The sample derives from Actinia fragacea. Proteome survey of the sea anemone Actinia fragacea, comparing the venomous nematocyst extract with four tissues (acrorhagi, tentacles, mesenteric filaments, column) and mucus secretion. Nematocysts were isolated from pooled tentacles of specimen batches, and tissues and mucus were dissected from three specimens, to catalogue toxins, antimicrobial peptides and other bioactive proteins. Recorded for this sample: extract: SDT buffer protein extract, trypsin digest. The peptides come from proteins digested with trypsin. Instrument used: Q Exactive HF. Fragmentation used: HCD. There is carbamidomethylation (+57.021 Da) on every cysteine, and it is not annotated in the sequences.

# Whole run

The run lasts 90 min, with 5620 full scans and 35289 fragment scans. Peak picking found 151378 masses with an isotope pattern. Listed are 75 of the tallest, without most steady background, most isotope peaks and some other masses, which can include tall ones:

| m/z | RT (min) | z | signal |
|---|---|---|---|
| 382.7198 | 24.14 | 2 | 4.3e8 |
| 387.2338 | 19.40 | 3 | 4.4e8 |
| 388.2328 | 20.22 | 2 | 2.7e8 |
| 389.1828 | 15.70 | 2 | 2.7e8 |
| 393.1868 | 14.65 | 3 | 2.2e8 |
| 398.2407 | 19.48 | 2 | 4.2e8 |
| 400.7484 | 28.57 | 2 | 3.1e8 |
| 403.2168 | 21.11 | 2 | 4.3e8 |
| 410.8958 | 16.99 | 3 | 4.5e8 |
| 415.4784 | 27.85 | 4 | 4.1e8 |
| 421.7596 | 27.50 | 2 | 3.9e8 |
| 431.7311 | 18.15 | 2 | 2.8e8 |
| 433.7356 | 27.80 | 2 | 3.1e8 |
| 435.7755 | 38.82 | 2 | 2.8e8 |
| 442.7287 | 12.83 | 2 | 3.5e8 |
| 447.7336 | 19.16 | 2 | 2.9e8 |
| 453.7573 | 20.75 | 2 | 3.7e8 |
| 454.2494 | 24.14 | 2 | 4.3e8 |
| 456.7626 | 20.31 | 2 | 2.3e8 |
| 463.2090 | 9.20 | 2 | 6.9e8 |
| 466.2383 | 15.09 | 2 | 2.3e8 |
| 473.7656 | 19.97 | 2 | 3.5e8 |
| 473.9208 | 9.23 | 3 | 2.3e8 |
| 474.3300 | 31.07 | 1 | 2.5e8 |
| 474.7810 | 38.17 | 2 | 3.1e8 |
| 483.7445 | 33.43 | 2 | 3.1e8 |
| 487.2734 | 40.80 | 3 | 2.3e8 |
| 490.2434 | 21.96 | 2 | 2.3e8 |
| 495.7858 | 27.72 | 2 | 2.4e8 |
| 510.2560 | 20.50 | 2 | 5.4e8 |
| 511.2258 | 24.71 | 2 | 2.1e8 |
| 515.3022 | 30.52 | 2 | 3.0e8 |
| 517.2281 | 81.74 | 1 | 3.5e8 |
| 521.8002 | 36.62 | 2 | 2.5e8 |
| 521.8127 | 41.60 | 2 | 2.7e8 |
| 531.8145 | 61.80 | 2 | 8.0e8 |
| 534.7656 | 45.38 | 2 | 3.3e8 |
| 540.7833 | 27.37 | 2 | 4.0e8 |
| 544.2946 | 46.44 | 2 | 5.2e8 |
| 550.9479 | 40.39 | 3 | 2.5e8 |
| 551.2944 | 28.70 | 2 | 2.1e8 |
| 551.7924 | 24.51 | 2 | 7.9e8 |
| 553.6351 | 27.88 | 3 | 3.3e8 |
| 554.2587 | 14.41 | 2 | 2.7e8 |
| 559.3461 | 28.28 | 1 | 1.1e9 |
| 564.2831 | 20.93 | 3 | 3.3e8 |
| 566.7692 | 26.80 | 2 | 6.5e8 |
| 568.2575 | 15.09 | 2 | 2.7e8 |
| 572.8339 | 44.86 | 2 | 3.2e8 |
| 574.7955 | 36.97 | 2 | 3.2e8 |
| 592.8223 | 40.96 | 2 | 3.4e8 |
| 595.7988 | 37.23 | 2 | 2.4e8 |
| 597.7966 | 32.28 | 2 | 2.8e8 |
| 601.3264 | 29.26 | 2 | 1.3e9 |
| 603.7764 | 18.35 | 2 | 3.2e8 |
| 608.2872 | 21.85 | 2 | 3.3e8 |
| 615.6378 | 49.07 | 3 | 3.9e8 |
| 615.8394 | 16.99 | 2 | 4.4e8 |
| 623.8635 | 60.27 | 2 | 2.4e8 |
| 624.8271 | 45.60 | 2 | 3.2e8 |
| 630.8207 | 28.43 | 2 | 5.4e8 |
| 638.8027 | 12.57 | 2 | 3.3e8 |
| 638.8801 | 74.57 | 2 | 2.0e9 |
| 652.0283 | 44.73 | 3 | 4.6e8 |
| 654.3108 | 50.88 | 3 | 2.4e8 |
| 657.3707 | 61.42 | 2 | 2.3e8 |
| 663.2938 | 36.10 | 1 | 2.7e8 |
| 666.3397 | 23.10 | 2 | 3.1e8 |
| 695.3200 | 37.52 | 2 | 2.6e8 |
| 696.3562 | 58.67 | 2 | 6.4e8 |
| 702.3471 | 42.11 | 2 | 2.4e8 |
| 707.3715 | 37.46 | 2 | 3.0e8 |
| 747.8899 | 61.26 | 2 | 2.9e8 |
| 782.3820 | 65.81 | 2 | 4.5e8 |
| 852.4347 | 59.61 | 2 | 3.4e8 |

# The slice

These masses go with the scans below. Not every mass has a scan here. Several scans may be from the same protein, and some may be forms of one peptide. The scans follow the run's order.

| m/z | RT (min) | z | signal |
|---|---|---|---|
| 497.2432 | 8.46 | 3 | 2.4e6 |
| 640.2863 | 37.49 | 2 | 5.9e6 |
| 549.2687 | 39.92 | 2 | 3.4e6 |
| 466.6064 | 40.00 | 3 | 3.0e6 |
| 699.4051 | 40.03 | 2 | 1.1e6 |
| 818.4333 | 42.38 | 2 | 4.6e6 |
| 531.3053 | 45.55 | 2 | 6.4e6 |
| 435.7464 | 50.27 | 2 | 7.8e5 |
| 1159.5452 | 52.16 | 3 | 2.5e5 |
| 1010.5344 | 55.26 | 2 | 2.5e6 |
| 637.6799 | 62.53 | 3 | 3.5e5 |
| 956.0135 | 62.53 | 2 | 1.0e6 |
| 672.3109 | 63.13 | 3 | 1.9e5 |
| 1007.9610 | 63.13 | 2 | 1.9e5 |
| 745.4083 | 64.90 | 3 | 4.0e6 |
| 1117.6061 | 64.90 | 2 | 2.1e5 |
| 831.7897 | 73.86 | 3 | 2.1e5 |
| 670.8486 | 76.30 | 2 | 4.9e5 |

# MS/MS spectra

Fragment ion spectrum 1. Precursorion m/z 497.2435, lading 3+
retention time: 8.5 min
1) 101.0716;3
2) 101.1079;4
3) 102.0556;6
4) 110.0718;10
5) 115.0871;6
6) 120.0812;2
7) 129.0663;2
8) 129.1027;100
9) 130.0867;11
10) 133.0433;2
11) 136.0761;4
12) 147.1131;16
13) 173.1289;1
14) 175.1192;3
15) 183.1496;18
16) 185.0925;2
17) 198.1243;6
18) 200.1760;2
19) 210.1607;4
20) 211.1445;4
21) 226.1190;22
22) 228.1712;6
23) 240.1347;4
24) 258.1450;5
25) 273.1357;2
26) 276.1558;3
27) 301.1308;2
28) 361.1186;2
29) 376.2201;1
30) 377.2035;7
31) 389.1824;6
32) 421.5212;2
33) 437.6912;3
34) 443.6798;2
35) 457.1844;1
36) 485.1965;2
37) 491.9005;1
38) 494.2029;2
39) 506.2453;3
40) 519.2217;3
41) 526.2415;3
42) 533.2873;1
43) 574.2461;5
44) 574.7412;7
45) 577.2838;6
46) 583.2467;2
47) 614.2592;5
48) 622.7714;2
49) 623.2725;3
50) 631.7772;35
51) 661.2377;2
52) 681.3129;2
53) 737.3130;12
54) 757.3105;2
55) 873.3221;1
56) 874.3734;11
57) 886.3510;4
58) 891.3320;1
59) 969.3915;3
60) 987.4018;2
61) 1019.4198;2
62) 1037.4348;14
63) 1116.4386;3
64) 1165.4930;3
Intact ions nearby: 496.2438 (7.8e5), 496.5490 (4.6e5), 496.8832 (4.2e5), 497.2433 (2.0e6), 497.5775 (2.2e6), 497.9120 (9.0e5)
What each peak is:
* 101.0716 = imm. Q
* 101.1079 = a(1)
* 102.0556 = imm. E
* 110.0718 = imm. H
* 129.1027 = y(1)-H2O
* 130.0867 = y(1)-NH3
* 133.0433 = imm. C(cam)
* 136.0761 = imm. Y
* 147.1131 = y(1)
* 198.1243 = int PQ-CO
* 200.1760 = a(2)
* 210.1607 = b(2)-H2O
* 211.1445 = b(2)-NH3
* 226.1190 = int PQ
* 228.1712 = b(2)
* 258.1450 = y(2)-H2O
* 273.1357 = int YH-CO
* 276.1558 = y(2)
* 301.1308 = int YH
* 361.1186 = int CAE
* 377.2035 = y(3)
* 389.1824 = int PQY
* 421.5212 = y(10)+++
* 437.6912 = y(7)++
* 506.2453 = y(4)
* 519.2217 = y(8)++
* 526.2415 = int PQYH
* 574.2461 = y(9)-H2O++
* 574.7412 = y(9)-NH3++
* 577.2838 = y(5)
* 583.2467 = y(9)++
* 622.7714 = y(10)-H2O++
* 623.2725 = y(10)-H2O++ 13C
* 631.7772 = y(10)++
* 681.3129 = y(11)++
* 737.3130 = y(6)
* 757.3105 = int PQYHCA
* 874.3734 = y(7)
* 1019.4198 = y(8)-H2O
* 1037.4348 = y(8)
* 1165.4930 = y(9)
Peptide: KVPQYHCAETEK [0.99]
From: 2,3-bisphosphoglycerate-independent phosphoglycerate mutase (LOC116302246, A0A6P8IKM3, Actinia tenebrosa)

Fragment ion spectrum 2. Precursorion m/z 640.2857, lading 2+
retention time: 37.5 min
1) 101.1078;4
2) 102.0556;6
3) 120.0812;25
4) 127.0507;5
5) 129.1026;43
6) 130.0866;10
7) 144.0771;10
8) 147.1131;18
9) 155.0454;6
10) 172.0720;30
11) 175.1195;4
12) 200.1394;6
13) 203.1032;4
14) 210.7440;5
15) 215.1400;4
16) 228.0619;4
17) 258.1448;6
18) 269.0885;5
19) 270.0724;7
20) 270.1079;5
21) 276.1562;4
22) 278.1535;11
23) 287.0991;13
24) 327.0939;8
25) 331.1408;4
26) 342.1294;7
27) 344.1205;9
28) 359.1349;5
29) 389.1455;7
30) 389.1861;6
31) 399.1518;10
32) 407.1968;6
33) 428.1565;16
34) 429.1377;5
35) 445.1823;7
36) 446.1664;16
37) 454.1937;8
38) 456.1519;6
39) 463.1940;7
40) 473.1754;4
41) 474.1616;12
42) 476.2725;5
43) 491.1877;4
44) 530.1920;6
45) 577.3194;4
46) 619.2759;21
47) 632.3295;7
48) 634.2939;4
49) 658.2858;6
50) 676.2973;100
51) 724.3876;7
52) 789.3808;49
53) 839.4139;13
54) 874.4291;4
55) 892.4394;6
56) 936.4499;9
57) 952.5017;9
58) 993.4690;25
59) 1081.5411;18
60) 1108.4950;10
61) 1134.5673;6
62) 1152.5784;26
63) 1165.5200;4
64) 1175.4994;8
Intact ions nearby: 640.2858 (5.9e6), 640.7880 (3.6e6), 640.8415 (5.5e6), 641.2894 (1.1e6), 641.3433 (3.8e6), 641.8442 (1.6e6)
What each peak is:
* 101.1078 = imm. K
* 102.0556 = imm. E
* 120.0812 = imm. F
* 129.1026 = y(1)-H2O
* 130.0866 = y(1)-NH3
* 144.0771 = a(2)
* 147.1131 = y(1)
* 155.0454 = b(2)-NH3
* 172.0720 = b(2)
* 269.0885 = b(3)-H2O
* 270.0724 = b(3)-NH3
* 270.1079 = int GPD
* 278.1535 = y(2)
* 287.0991 = b(3)
* 327.0939 = b(4)-NH3
* 342.1294 = int PDE
* 344.1205 = b(4)
* 389.1861 = y(3)-H2O
* 399.1518 = int GPDE
* 407.1968 = y(3)
* 463.1940 = a(5)
* 473.1754 = b(5)-H2O
* 474.1616 = b(5)-NH3
* 491.1877 = b(5)
* 619.2759 = y(5)
* 658.2858 = y(6)-H2O
* 676.2973 = y(6)
* 789.3808 = y(7)
* 936.4499 = y(8)
* 993.4690 = y(9)
* 1108.4950 = y(10)
* 1165.5200 = y(11)
Peptide: NGDGFIGPDEMK [0.99]
From: Calmodulin-like (LOC116300054, A0A6P8IDX1, Actinia tenebrosa)

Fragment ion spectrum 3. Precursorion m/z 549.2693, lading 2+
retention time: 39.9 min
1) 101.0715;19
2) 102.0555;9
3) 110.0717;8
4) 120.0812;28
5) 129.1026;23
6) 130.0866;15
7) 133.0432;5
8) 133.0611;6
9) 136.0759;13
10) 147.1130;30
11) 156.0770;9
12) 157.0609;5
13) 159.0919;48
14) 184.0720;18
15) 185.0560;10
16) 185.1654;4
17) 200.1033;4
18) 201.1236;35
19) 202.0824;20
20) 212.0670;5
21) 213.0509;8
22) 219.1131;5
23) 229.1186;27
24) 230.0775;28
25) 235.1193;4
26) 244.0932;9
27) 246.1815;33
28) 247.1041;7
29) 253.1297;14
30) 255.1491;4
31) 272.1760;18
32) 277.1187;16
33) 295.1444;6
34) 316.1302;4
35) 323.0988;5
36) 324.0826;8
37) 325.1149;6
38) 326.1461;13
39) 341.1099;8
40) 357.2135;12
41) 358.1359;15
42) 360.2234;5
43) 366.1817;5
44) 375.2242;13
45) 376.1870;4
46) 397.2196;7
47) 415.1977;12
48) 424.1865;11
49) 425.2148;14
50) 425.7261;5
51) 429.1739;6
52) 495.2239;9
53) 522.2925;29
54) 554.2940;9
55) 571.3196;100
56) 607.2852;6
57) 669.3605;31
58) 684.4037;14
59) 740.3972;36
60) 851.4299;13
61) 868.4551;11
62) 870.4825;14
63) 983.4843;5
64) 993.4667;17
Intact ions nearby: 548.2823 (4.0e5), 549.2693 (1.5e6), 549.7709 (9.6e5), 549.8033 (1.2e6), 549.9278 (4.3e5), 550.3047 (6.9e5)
What each peak is:
* 101.0715 = imm. Q
* 102.0555 = imm. E
* 120.0812 = imm. F
* 129.1026 = y(1)-H2O
* 130.0866 = y(1)-NH3
* 147.1130 = y(1)
* 202.0824 = a(2)
* 212.0670 = b(2)-H2O
* 213.0509 = b(2)-NH3
* 230.0775 = b(2)
* 246.1815 = y(2)
* 341.1099 = b(3)-NH3
* 357.2135 = y(3)-H2O
* 358.1359 = b(3)
* 366.1817 = int AFF
* 375.2242 = y(3)
* 376.1870 = int FEV
* 424.1865 = int FFE
* 425.7261 = y(7)-H2O++
* 429.1739 = b(4)
* 495.2239 = int AFFE
* 522.2925 = y(4)
* 669.3605 = y(5)
* 740.3972 = y(6)
* 851.4299 = y(7)-NH3
* 868.4551 = y(7)
* 983.4843 = y(8)
Peptide: NDQAFFEVK [0.99]
From: Uncharacterized protein LOC116303199 (LOC116303199, A0A6P8IQL5, Actinia tenebrosa)

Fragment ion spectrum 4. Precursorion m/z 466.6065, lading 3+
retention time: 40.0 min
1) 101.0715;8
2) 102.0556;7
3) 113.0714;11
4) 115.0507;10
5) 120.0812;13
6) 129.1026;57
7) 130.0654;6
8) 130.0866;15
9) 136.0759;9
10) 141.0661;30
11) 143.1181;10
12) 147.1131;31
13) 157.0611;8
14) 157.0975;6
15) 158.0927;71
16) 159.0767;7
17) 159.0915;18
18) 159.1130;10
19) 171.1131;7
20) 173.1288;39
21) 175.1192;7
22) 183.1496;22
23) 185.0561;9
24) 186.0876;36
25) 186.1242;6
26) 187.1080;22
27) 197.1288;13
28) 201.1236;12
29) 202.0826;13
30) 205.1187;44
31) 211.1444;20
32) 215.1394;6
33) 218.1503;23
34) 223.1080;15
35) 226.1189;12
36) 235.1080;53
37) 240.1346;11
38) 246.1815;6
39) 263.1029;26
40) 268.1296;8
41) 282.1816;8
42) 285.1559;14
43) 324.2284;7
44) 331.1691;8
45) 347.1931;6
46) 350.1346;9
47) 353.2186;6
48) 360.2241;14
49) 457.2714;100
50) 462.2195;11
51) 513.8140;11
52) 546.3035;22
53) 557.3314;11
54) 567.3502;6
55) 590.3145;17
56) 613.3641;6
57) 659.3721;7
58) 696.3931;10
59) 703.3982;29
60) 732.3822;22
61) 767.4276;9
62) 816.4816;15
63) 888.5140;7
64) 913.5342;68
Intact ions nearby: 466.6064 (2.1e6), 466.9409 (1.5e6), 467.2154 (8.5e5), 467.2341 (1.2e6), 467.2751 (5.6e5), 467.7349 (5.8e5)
What each peak is:
* 102.0556 = imm. E
* 129.1026 = y(1)-H2O
* 130.0866 = y(1)-NH3
* 143.1181 = int AV-CO
* 147.1131 = y(1)
* 158.0927 = a(2)
* 159.1130 = int VS-CO
* 171.1131 = int AV
* 183.1496 = int LP-CO
* 186.0876 = b(2)
* 187.1080 = int VS
* 201.1236 = y(2)-NH3
* 211.1444 = int LP
* 218.1503 = y(2)
* 268.1296 = b(3)-NH3
* 285.1559 = b(3)
* 324.2284 = int LPL
* 347.1931 = y(3)
* 457.2714 = y(8)++
* 462.2195 = y(4)
* 513.8140 = y(9)++
* 557.3314 = y(10)++
* 567.3502 = int PLLKD
* 590.3145 = y(5)
* 696.3931 = int PLLKDE
* 703.3982 = y(6)
* 816.4816 = y(7)
* 913.5342 = y(8)
Peptide: NAVSLPLLKDEAK [0.99]
From: Purple acid phosphatase (LOC116307841, A0A6P8J307, Actinia tenebrosa)

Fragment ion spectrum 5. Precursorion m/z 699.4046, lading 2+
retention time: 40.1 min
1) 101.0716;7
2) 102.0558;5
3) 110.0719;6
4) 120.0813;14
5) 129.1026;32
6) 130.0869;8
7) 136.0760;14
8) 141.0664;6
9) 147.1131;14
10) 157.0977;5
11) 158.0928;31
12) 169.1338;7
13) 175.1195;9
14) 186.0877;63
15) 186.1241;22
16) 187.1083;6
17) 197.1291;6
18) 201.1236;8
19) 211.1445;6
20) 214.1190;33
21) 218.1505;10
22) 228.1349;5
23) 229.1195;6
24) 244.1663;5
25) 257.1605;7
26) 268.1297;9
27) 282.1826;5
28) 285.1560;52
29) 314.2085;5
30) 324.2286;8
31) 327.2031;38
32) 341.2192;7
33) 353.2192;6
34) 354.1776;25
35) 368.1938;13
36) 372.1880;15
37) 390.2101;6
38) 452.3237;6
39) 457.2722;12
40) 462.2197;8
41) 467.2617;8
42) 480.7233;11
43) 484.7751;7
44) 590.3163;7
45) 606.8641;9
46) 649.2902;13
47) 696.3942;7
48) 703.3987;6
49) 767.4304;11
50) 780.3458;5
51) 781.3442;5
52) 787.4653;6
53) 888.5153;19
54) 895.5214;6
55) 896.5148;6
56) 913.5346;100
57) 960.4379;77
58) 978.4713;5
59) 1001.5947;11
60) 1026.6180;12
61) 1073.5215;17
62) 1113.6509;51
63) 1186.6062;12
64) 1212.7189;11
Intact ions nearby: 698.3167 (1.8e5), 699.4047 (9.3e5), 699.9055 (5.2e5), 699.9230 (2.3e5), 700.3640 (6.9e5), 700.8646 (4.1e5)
Same neutral mass as scan 4, in a different charge state and at about the same time. Recurring here: that scan's b(3), y(1), y(2), y(4), y(5), y(6), y(8) and y(8)++.
What each peak is:
* 102.0558 = imm. E
* 129.1026 = y(1)-H2O
* 130.0869 = y(1)-NH3
* 147.1131 = y(1)
* 158.0928 = a(2)
* 186.0877 = b(2)
* 187.1083 = int VS
* 201.1236 = y(2)-NH3
* 211.1445 = int LP
* 218.1505 = y(2)
* 257.1605 = a(3)
* 268.1297 = b(3)-NH3
* 285.1560 = b(3)
* 324.2286 = int LPL
* 354.1776 = b(4)-H2O
* 372.1880 = b(4)
* 452.3237 = int PLLK
* 457.2722 = y(8)++
* 462.2197 = y(4)
* 467.2617 = b(5)-H2O
* 590.3163 = y(5)
* 606.8641 = y(11)++
* 696.3942 = int PLLKDE
* 703.3987 = y(6)
* 895.5214 = y(8)-H2O
* 896.5148 = y(8)-NH3
* 913.5346 = y(8)
* 1026.6180 = y(9)
* 1113.6509 = y(10)
* 1212.7189 = y(11)
Peptide: NAVSLPLLKDEAK [0.99]
From: Purple acid phosphatase (LOC116307841, A0A6P8J307, Actinia tenebrosa)

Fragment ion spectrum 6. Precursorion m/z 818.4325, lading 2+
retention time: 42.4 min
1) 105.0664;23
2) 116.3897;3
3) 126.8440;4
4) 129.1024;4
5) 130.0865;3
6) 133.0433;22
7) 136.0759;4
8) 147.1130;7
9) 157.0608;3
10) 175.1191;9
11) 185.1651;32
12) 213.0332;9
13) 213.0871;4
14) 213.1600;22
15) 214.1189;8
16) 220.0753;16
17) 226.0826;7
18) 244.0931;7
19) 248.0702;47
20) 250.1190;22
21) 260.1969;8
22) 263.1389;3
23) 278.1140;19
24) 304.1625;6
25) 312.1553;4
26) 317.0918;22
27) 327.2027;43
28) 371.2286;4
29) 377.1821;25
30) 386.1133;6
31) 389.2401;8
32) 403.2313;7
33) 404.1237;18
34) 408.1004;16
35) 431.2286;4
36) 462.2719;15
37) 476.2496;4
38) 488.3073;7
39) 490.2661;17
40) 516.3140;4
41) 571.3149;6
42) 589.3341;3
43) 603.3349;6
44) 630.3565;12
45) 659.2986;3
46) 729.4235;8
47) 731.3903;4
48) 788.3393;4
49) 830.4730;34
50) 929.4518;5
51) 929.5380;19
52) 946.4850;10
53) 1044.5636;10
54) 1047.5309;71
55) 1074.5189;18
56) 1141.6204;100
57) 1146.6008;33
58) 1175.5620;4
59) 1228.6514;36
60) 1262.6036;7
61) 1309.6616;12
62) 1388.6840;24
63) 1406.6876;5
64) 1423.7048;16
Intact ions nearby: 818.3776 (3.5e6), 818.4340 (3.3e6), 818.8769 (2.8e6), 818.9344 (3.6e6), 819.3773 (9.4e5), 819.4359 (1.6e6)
What each peak is: no assignments
Peptide: none found

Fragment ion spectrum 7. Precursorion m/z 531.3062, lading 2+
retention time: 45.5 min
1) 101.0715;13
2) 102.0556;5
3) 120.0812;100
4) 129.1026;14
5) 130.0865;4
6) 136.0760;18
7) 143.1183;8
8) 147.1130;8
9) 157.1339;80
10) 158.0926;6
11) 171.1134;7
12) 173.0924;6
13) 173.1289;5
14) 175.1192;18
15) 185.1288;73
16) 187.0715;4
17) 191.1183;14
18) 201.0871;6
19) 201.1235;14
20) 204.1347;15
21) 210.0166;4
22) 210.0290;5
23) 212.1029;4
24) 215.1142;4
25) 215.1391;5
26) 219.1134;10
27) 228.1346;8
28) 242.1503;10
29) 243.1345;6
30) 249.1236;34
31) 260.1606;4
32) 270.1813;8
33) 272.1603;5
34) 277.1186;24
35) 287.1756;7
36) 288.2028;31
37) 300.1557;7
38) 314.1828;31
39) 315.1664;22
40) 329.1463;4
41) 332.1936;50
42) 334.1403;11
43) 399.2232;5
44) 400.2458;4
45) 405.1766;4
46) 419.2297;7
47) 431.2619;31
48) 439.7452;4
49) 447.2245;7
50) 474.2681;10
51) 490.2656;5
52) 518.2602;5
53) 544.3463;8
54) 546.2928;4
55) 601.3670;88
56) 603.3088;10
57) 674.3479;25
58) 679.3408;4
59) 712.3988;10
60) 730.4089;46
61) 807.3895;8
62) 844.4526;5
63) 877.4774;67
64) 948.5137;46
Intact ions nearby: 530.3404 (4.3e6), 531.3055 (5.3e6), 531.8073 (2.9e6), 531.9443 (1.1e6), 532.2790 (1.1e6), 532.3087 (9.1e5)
What each peak is:
* 101.0715 = imm. Q
* 102.0556 = imm. E
* 120.0812 = imm. F
* 129.1026 = y(1)-H2O
* 130.0865 = y(1)-NH3
* 143.1183 = int GL-CO
* 147.1130 = y(1)
* 157.1339 = a(2)
* 171.1134 = int GL
* 185.1288 = b(2)
* 187.0715 = int EG
* 191.1183 = int AF-CO
* 204.1347 = y(2)
* 219.1134 = int AF
* 228.1346 = int VQ
* 249.1236 = int FE-CO
* 270.1813 = int GLV
* 277.1186 = int FE
* 300.1557 = int EGL
* 314.1828 = b(3)-H2O
* 315.1664 = y(3)-NH3
* 332.1936 = b(3)
* 334.1403 = int FEG
* 399.2232 = int EGLV
* 405.1766 = int AFEG
* 431.2619 = y(4)
* 447.2245 = int FEGL
* 490.2656 = a(5)
* 518.2602 = b(5)
* 544.3463 = y(5)
* 601.3670 = y(6)
* 712.3988 = b(7)-H2O
* 730.4089 = b(7)
* 877.4774 = y(8)
* 948.5137 = y(9)
Peptide: IAFEGLVQGK [0.99]
From: 2,3-bisphosphoglycerate-independent phosphoglycerate mutase (LOC116302246, A0A6P8IKM3, Actinia tenebrosa)

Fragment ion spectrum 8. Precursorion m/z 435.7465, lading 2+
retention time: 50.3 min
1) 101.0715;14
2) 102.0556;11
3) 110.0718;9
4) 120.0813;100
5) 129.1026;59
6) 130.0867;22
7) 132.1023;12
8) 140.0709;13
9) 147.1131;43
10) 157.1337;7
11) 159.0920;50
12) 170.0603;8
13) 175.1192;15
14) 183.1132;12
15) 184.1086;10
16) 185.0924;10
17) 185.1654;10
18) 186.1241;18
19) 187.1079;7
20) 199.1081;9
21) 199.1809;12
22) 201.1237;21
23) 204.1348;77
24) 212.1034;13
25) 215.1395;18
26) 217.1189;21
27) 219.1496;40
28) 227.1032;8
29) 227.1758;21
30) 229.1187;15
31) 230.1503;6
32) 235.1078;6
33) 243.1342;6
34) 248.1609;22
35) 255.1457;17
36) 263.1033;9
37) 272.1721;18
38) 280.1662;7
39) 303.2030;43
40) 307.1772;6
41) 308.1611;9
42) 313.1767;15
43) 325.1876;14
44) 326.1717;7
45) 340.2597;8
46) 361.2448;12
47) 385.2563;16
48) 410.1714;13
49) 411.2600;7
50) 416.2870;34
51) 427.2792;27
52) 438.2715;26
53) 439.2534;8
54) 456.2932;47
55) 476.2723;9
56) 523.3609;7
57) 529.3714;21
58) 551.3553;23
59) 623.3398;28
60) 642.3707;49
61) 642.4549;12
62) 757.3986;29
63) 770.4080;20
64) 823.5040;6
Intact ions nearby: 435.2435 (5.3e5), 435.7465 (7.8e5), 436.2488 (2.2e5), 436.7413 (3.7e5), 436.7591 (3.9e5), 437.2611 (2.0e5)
What each peak is:
* 159.0920 = imm. W
* 175.1192 = y(1)
* 201.1237 = a(2)
* 229.1187 = b(2)
* 255.1457 = y(2)-NH3
* 272.1721 = y(2)
* 313.1767 = y(5)-NH3++
* 385.2563 = y(3)
* 456.2932 = y(4)
* 642.3707 = y(5)
* 757.3986 = y(6)
Peptide: LDWALPR [0.99]
From: Uncharacterized protein LOC116291753 isoform X1 (LOC116291753, A0A6P8HEG5, Actinia tenebrosa)

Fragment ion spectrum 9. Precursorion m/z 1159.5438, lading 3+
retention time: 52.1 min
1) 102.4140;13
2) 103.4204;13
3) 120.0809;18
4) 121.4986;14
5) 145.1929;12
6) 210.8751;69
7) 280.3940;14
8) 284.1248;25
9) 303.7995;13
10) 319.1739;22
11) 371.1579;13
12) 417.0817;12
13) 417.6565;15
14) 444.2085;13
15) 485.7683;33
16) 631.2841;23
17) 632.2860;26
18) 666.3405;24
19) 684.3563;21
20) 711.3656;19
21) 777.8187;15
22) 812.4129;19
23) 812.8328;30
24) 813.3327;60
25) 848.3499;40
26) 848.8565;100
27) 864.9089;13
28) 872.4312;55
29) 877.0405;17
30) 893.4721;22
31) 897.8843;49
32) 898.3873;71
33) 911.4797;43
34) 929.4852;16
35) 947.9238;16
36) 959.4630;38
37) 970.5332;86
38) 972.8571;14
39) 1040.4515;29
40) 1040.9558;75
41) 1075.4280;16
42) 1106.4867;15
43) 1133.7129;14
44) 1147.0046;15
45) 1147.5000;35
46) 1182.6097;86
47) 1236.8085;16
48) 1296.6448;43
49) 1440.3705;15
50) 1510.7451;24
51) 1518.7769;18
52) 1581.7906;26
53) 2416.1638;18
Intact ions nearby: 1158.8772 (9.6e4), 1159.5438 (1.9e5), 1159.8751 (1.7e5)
What each peak is:
* 120.0809 = imm. F
* 319.1739 = y(3)
* 485.7683 = y(9)++
* 777.8187 = b(14)++
* 813.3327 = b(15)++
* 848.8565 = b(16)++
* 898.3873 = b(17)++
* 947.9238 = b(18)++
* 970.5332 = y(9)
* 1040.9558 = b(20)++
* 1147.5000 = b(22)++
* 1182.6097 = y(11)
* 1296.6448 = y(12)
* 1510.7451 = y(14)
* 1581.7906 = y(15)
Peptide: FN[Deamidated]DGDTISHDAHDQAAVVADVNPDPEVVQVGSR with an M+1 precursor [0.60] / FNDGDTISHDAHDQAAVVADVNPDPEVVQVGSR with an M+2 precursor [0.20] / FNDGDTISHDAHDQ[Deamidated]AAVVADVNPDPEVVQVGSR with an M+1 precursor [0.10]
From: Uncharacterized protein LOC116303199 (LOC116303199, A0A6P8IQL5, Actinia tenebrosa)

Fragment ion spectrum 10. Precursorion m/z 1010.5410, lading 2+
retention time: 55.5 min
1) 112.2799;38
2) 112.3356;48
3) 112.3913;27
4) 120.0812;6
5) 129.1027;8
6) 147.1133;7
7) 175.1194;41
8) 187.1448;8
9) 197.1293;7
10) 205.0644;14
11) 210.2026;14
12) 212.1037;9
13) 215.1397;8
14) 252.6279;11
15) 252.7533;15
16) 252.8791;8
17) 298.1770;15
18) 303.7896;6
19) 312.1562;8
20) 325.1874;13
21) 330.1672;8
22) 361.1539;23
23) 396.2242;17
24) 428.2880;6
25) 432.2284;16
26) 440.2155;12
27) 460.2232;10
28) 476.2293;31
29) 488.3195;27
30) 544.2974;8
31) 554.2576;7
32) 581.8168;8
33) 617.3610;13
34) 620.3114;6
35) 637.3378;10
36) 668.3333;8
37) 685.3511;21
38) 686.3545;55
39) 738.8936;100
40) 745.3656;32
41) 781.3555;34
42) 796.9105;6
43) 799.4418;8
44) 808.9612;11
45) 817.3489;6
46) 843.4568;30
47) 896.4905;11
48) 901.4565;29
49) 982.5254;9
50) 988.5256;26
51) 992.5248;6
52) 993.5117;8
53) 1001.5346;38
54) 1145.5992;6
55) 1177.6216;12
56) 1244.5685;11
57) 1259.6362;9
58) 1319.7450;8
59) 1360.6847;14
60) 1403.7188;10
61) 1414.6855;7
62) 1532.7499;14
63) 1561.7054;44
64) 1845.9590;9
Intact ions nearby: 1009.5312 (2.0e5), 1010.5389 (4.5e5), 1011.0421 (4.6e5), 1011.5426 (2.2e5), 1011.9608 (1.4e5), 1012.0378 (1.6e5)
What each peak is:
* 175.1194 = y(1)
* 187.1448 = a(2)
* 197.1293 = b(2)-H2O
* 215.1397 = b(2)
* 298.1770 = b(3)-H2O
* 312.1562 = int TLD-H2O
* 330.1672 = int TLD
* 488.3195 = y(4)
* 544.2974 = b(5)
* 581.8168 = y(9)++
* 617.3610 = y(5)
* 738.8936 = y(12)++
* 843.4568 = y(7)
* 982.5254 = y(8)-NH3
* 1001.5346 = precursor-H2O++
* 1145.5992 = y(9)-NH3
* 1177.6216 = b(10)
* 1259.6362 = y(10)-NH3
* 1360.6847 = y(11)-NH3
* 1403.7188 = b(12)
* 1532.7499 = b(13)
* 1845.9590 = b(16)
Peptide: ITTLDVTNYRPEEISLR [0.90]
From: Heat shock protein homolog (LOC116303828, A0A6P8ISI5, Actinia tenebrosa)

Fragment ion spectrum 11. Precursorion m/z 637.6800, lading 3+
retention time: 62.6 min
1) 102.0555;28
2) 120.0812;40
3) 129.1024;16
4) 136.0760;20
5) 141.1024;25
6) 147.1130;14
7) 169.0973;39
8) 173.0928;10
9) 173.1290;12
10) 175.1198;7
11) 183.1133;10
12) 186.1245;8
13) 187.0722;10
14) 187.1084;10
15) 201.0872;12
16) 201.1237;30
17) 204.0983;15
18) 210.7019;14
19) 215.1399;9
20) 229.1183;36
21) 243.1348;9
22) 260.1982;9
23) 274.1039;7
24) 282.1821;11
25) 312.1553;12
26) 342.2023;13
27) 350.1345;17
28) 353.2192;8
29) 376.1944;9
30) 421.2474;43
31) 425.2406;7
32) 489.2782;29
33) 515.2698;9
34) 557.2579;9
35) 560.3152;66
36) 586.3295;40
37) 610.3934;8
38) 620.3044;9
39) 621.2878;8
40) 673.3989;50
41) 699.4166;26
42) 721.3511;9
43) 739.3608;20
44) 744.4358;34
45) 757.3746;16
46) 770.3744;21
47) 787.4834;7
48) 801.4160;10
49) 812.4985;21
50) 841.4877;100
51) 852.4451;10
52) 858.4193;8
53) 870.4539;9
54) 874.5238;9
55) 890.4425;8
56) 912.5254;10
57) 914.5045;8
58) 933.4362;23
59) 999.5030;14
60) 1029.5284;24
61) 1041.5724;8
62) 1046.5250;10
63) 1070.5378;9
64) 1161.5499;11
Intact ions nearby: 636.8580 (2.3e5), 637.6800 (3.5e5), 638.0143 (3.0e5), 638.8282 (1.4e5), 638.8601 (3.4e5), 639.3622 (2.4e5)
What each peak is:
* 102.0555 = imm. E
* 175.1198 = y(1)
* 282.1821 = int PAI
* 312.1553 = int PDV
* 353.2192 = int APAI
* 376.1944 = y(3)
* 421.2474 = y(8)++
* 425.2406 = b(4)
* 489.2782 = y(4)
* 557.2579 = int PDVSAS
* 560.3152 = y(5)
* 673.3989 = y(6)
* 739.3608 = b(8)-H2O
* 744.4358 = y(7)
* 757.3746 = b(8)
* 841.4877 = y(8)
* 852.4451 = b(9)-H2O
* 870.4539 = b(9)
* 912.5254 = y(9)
* 999.5030 = b(10)
* 1041.5724 = y(10)
* 1070.5378 = b(11)
Peptide: LPDVSASSLEAPAIAINSR [0.98]
From: Uncharacterized protein LOC116303199 (LOC116303199, A0A6P8IQL5, Actinia tenebrosa)

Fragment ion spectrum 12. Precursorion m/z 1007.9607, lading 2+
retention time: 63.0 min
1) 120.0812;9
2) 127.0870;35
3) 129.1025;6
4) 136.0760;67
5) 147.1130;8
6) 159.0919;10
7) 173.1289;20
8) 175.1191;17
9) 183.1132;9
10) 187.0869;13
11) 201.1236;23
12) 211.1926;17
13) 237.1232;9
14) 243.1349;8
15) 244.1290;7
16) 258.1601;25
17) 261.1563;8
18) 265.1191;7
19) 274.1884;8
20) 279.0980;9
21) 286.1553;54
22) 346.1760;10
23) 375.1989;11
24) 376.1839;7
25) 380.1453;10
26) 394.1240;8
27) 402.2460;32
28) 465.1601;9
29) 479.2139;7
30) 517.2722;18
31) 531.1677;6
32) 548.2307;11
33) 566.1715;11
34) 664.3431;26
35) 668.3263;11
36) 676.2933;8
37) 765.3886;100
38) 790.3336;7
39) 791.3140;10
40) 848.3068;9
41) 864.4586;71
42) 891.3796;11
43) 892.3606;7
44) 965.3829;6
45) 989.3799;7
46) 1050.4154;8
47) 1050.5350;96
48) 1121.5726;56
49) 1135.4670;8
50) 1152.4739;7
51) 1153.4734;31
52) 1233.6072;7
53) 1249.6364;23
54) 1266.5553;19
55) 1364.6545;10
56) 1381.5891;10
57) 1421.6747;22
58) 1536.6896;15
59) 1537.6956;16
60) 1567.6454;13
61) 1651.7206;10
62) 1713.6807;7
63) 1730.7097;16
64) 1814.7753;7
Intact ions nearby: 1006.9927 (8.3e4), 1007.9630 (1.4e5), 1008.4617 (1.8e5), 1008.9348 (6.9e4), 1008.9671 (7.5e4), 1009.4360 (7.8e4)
What each peak is:
* 120.0812 = imm. F
* 136.0760 = imm. Y
* 159.0919 = imm. W
* 173.1289 = a(2)
* 175.1191 = y(1)
* 183.1132 = b(2)-H2O
* 201.1236 = b(2)
* 237.1232 = int TY-CO
* 258.1601 = int WV-CO
* 265.1191 = int TY
* 274.1884 = y(2)
* 279.0980 = int YD
* 286.1553 = int WV
* 346.1760 = b(3)-H2O
* 380.1453 = int TYD
* 394.1240 = int YDD
* 402.2460 = y(3)
* 479.2139 = b(4)
* 517.2722 = y(4)
* 664.3431 = y(5)
* 765.3886 = y(6)
* 864.4586 = y(7)
* 965.3829 = b(9)
* 1050.5350 = y(8)
* 1121.5726 = y(9)
* 1249.6364 = y(10)
* 1364.6545 = y(11)
* 1421.6747 = y(12)
* 1536.6896 = y(13)
* 1537.6956 = y(13) 13C
* 1651.7206 = y(14)
* 1814.7753 = y(15)
Peptide: VTYDDGDQAWVTFDQVR [0.99]
From: Uncharacterized protein LOC116303199 (LOC116303199, A0A6P8IQL5, Actinia tenebrosa)

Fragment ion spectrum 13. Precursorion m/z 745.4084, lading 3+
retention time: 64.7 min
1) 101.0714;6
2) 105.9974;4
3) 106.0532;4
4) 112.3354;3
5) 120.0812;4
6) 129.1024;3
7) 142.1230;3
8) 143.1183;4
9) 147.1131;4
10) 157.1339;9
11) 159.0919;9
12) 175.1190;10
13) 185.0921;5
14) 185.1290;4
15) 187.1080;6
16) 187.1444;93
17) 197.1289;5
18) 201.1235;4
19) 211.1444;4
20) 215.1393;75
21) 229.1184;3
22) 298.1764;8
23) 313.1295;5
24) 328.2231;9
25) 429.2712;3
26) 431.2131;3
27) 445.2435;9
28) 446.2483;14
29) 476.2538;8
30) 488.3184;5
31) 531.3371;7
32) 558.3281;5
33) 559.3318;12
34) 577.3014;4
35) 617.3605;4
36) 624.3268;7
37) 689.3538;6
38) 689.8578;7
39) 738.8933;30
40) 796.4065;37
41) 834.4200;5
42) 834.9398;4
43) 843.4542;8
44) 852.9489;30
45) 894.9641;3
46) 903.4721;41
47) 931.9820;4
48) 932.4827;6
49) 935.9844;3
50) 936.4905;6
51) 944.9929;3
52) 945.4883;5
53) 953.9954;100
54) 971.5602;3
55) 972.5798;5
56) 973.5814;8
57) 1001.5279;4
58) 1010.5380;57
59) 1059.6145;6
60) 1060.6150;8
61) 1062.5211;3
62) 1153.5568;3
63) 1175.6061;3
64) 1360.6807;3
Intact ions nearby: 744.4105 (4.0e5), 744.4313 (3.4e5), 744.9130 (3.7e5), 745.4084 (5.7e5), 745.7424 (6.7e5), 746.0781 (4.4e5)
Relative to scan 10, this peptide measures about 214.14 Da heavier. Recurring here: that scan's y(1), y(4), y(5), y(7) and y(12)++. Shifted by that mass: scan 10's b(2) to 429.2712 (b(4) here).
What each peak is:
* 175.1190 = y(1)
* 187.1444 = a(2)
* 197.1289 = b(2)-H2O
* 201.1235 = int VT
* 215.1393 = b(2)
* 229.1184 = int LD
* 328.2231 = b(3)
* 429.2712 = b(4)
* 431.2131 = int TTLD
* 488.3184 = y(4)
* 617.3605 = y(5)
* 689.3538 = y(11)++
* 689.8578 = y(11)++ 13C
* 738.8933 = y(12)++
* 796.4065 = y(13)++
* 843.4542 = y(7)
* 852.9489 = y(14)++
* 894.9641 = y(15)-NH3++
* 903.4721 = y(15)++
* 944.9929 = y(16)-H2O++
* 945.4883 = y(16)-NH3++
* 953.9954 = y(16)++
* 1001.5279 = y(17)-H2O++
* 1010.5380 = y(17)++
* 1360.6807 = y(11)-NH3
Peptide: TLITTLDVTNYRPEEISLR [0.99]
From: Heat shock protein homolog (LOC116303828, A0A6P8ISI5, Actinia tenebrosa)

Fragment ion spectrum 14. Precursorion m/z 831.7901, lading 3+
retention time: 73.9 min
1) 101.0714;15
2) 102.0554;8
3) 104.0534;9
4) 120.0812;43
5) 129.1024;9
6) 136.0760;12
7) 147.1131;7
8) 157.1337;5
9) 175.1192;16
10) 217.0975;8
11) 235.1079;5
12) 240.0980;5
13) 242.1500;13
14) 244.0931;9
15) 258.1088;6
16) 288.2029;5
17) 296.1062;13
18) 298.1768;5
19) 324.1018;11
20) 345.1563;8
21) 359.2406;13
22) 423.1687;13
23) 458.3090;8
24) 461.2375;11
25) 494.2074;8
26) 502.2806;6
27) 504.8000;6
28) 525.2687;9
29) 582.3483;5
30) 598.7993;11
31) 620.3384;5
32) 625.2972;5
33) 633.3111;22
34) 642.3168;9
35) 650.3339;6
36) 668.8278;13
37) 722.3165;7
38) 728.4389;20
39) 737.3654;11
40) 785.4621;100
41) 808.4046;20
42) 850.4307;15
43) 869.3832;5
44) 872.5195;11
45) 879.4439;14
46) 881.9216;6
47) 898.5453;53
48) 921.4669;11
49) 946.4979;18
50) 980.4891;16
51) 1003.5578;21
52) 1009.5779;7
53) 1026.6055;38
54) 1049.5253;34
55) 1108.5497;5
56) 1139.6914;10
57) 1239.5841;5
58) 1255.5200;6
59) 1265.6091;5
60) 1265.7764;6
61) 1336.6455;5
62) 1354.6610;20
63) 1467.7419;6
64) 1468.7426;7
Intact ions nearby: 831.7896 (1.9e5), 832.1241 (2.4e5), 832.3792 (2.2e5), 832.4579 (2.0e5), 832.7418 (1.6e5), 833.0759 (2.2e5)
What each peak is:
* 101.0714 = imm. Q
* 102.0554 = imm. E
* 120.0812 = imm. F
* 175.1192 = y(1)
* 217.0975 = int FS-H2O
* 235.1079 = int FS
* 242.1500 = int IQ
* 288.2029 = y(2)
* 298.1768 = b(3)
* 359.2406 = y(3)
* 458.3090 = y(4)
* 620.3384 = b(7)
* 728.4389 = y(7)
* 785.4621 = y(8)
* 850.4307 = b(9)
* 898.5453 = y(9)
* 921.4669 = b(10)
* 1009.5779 = y(10)-NH3
* 1026.6055 = y(10)
* 1049.5253 = b(11)
* 1139.6914 = y(11)
* 1265.6091 = b(13)-H2O
* 1336.6455 = b(14)-H2O
* 1354.6610 = b(14)
* 1467.7419 = b(15)
* 1468.7426 = b(15) 13C
Peptide: LPSPGPATEAQFSAIQLGGNVVALR [0.98]
From: Uncharacterized protein LOC116303199 (LOC116303199, A0A6P8IQL5, Actinia tenebrosa)

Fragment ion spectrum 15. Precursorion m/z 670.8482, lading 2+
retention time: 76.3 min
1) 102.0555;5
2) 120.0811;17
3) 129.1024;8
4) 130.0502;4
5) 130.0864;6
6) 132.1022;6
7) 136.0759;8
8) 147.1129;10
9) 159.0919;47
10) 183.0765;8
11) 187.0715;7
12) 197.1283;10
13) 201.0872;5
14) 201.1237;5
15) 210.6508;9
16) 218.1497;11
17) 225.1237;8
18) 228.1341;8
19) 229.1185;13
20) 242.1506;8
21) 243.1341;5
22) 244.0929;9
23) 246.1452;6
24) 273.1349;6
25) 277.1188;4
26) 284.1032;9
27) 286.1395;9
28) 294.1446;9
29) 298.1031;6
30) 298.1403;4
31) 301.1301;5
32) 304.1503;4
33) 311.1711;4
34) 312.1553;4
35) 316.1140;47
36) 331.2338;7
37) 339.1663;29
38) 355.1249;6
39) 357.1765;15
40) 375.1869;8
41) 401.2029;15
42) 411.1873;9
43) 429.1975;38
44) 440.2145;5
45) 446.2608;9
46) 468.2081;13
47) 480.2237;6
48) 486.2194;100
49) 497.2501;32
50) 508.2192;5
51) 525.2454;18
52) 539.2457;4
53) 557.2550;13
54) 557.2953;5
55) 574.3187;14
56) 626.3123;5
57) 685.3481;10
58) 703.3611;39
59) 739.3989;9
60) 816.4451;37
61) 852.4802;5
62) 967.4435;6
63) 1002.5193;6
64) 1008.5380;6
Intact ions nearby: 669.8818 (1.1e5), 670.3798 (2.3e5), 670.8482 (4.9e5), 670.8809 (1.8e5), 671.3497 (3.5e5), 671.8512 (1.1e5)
What each peak is:
* 102.0555 = imm. E
* 129.1024 = y(1)-H2O
* 130.0864 = y(1)-NH3
* 147.1129 = y(1)
* 159.0919 = imm. W
* 197.1283 = a(2)
* 201.1237 = y(2)-NH3
* 218.1497 = y(2)
* 225.1237 = b(2)
* 311.1711 = a(3)
* 331.2338 = y(3)
* 339.1663 = b(3)
* 357.1765 = int QDL
* 446.2608 = y(4)
* 486.2194 = int LEQD
* 497.2501 = a(4)
* 508.2192 = b(4)-NH3
* 525.2454 = b(4)
* 557.2953 = y(5)-NH3
* 574.3187 = y(5)
* 685.3481 = y(6)-H2O
* 703.3611 = y(6)
* 816.4451 = y(7)
* 1002.5193 = y(8)
Peptide: [Gln->pyro-Glu]-QLNWLEQDLAK [0.99]
From: Purple acid phosphatase (LOC116307841, A0A6P8J307, Actinia tenebrosa)

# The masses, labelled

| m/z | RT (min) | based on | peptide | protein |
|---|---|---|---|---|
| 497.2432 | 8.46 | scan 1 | KVPQYHCAETEK | 2,3-bisphosphoglycerate-independent phosphoglycerate mutase (A0A6P8IKM3) |
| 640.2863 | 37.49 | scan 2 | NGDGFIGPDEMK | Calmodulin-like (A0A6P8IDX1) |
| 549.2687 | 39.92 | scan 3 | NDQAFFEVK | Uncharacterized protein LOC116303199 (A0A6P8IQL5) |
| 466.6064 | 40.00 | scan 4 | NAVSLPLLKDEAK | Purple acid phosphatase (A0A6P8J307) |
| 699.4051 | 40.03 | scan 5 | NAVSLPLLKDEAK | Purple acid phosphatase (A0A6P8J307) |
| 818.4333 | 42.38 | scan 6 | unassigned | - |
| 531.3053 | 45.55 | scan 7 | IAFEGLVQGK | 2,3-bisphosphoglycerate-independent phosphoglycerate mutase (A0A6P8IKM3) |
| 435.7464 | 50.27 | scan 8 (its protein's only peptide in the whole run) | LDWALPR | Uncharacterized protein LOC116291753 isoform X1 (A0A6P8HEG5) (rests on one peptide) |
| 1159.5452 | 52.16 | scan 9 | FN[Deamidated]DGDTISHDAHDQAAVVADVNPDPEVVQVGSR with an M+1 precursor (uncertain) | Uncharacterized protein LOC116303199 (A0A6P8IQL5) |
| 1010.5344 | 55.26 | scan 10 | ITTLDVTNYRPEEISLR | Heat shock protein homolog (A0A6P8ISI5) |
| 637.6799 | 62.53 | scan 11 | LPDVSASSLEAPAIAINSR | Uncharacterized protein LOC116303199 (A0A6P8IQL5) |
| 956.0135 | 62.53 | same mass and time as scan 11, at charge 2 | LPDVSASSLEAPAIAINSR | Uncharacterized protein LOC116303199 (A0A6P8IQL5) |
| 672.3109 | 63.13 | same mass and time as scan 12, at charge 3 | VTYDDGDQAWVTFDQVR | Uncharacterized protein LOC116303199 (A0A6P8IQL5) |
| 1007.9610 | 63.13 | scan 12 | VTYDDGDQAWVTFDQVR | Uncharacterized protein LOC116303199 (A0A6P8IQL5) |
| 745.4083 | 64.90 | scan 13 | TLITTLDVTNYRPEEISLR | Heat shock protein homolog (A0A6P8ISI5) |
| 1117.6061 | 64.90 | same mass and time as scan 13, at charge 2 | TLITTLDVTNYRPEEISLR | Heat shock protein homolog (A0A6P8ISI5) |
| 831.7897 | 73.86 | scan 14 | LPSPGPATEAQFSAIQLGGNVVALR | Uncharacterized protein LOC116303199 (A0A6P8IQL5) |
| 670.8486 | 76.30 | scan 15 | [Gln->pyro-Glu]-QLNWLEQDLAK | Purple acid phosphatase (A0A6P8J307) |

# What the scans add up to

- Scans 1 and 7: 2 peptides of 2,3-bisphosphoglycerate-independent phosphoglycerate mutase (LOC116302246, A0A6P8IKM3, Actinia tenebrosa). These scans cover residues 204-213 and 327-338 of its 515 residues.
- Scans 3, 9, 11, 12 and 14: 5 peptides of Uncharacterized protein LOC116303199 (LOC116303199, A0A6P8IQL5, Actinia tenebrosa). These scans cover residues 81-113, 162-180, 387-403, 522-546 and 612-620 of its 734 residues.
- Scans 4, 5 and 15: 2 peptides of Purple acid phosphatase (LOC116307841, A0A6P8J307, Actinia tenebrosa). These scans cover residues 147-159 and 268-278 of its 429 residues.
- Scans 10 and 13: 2 peptides of Heat shock protein homolog (LOC116303828, A0A6P8ISI5, Actinia tenebrosa). These scans cover residues 6-24 of its 196 residues.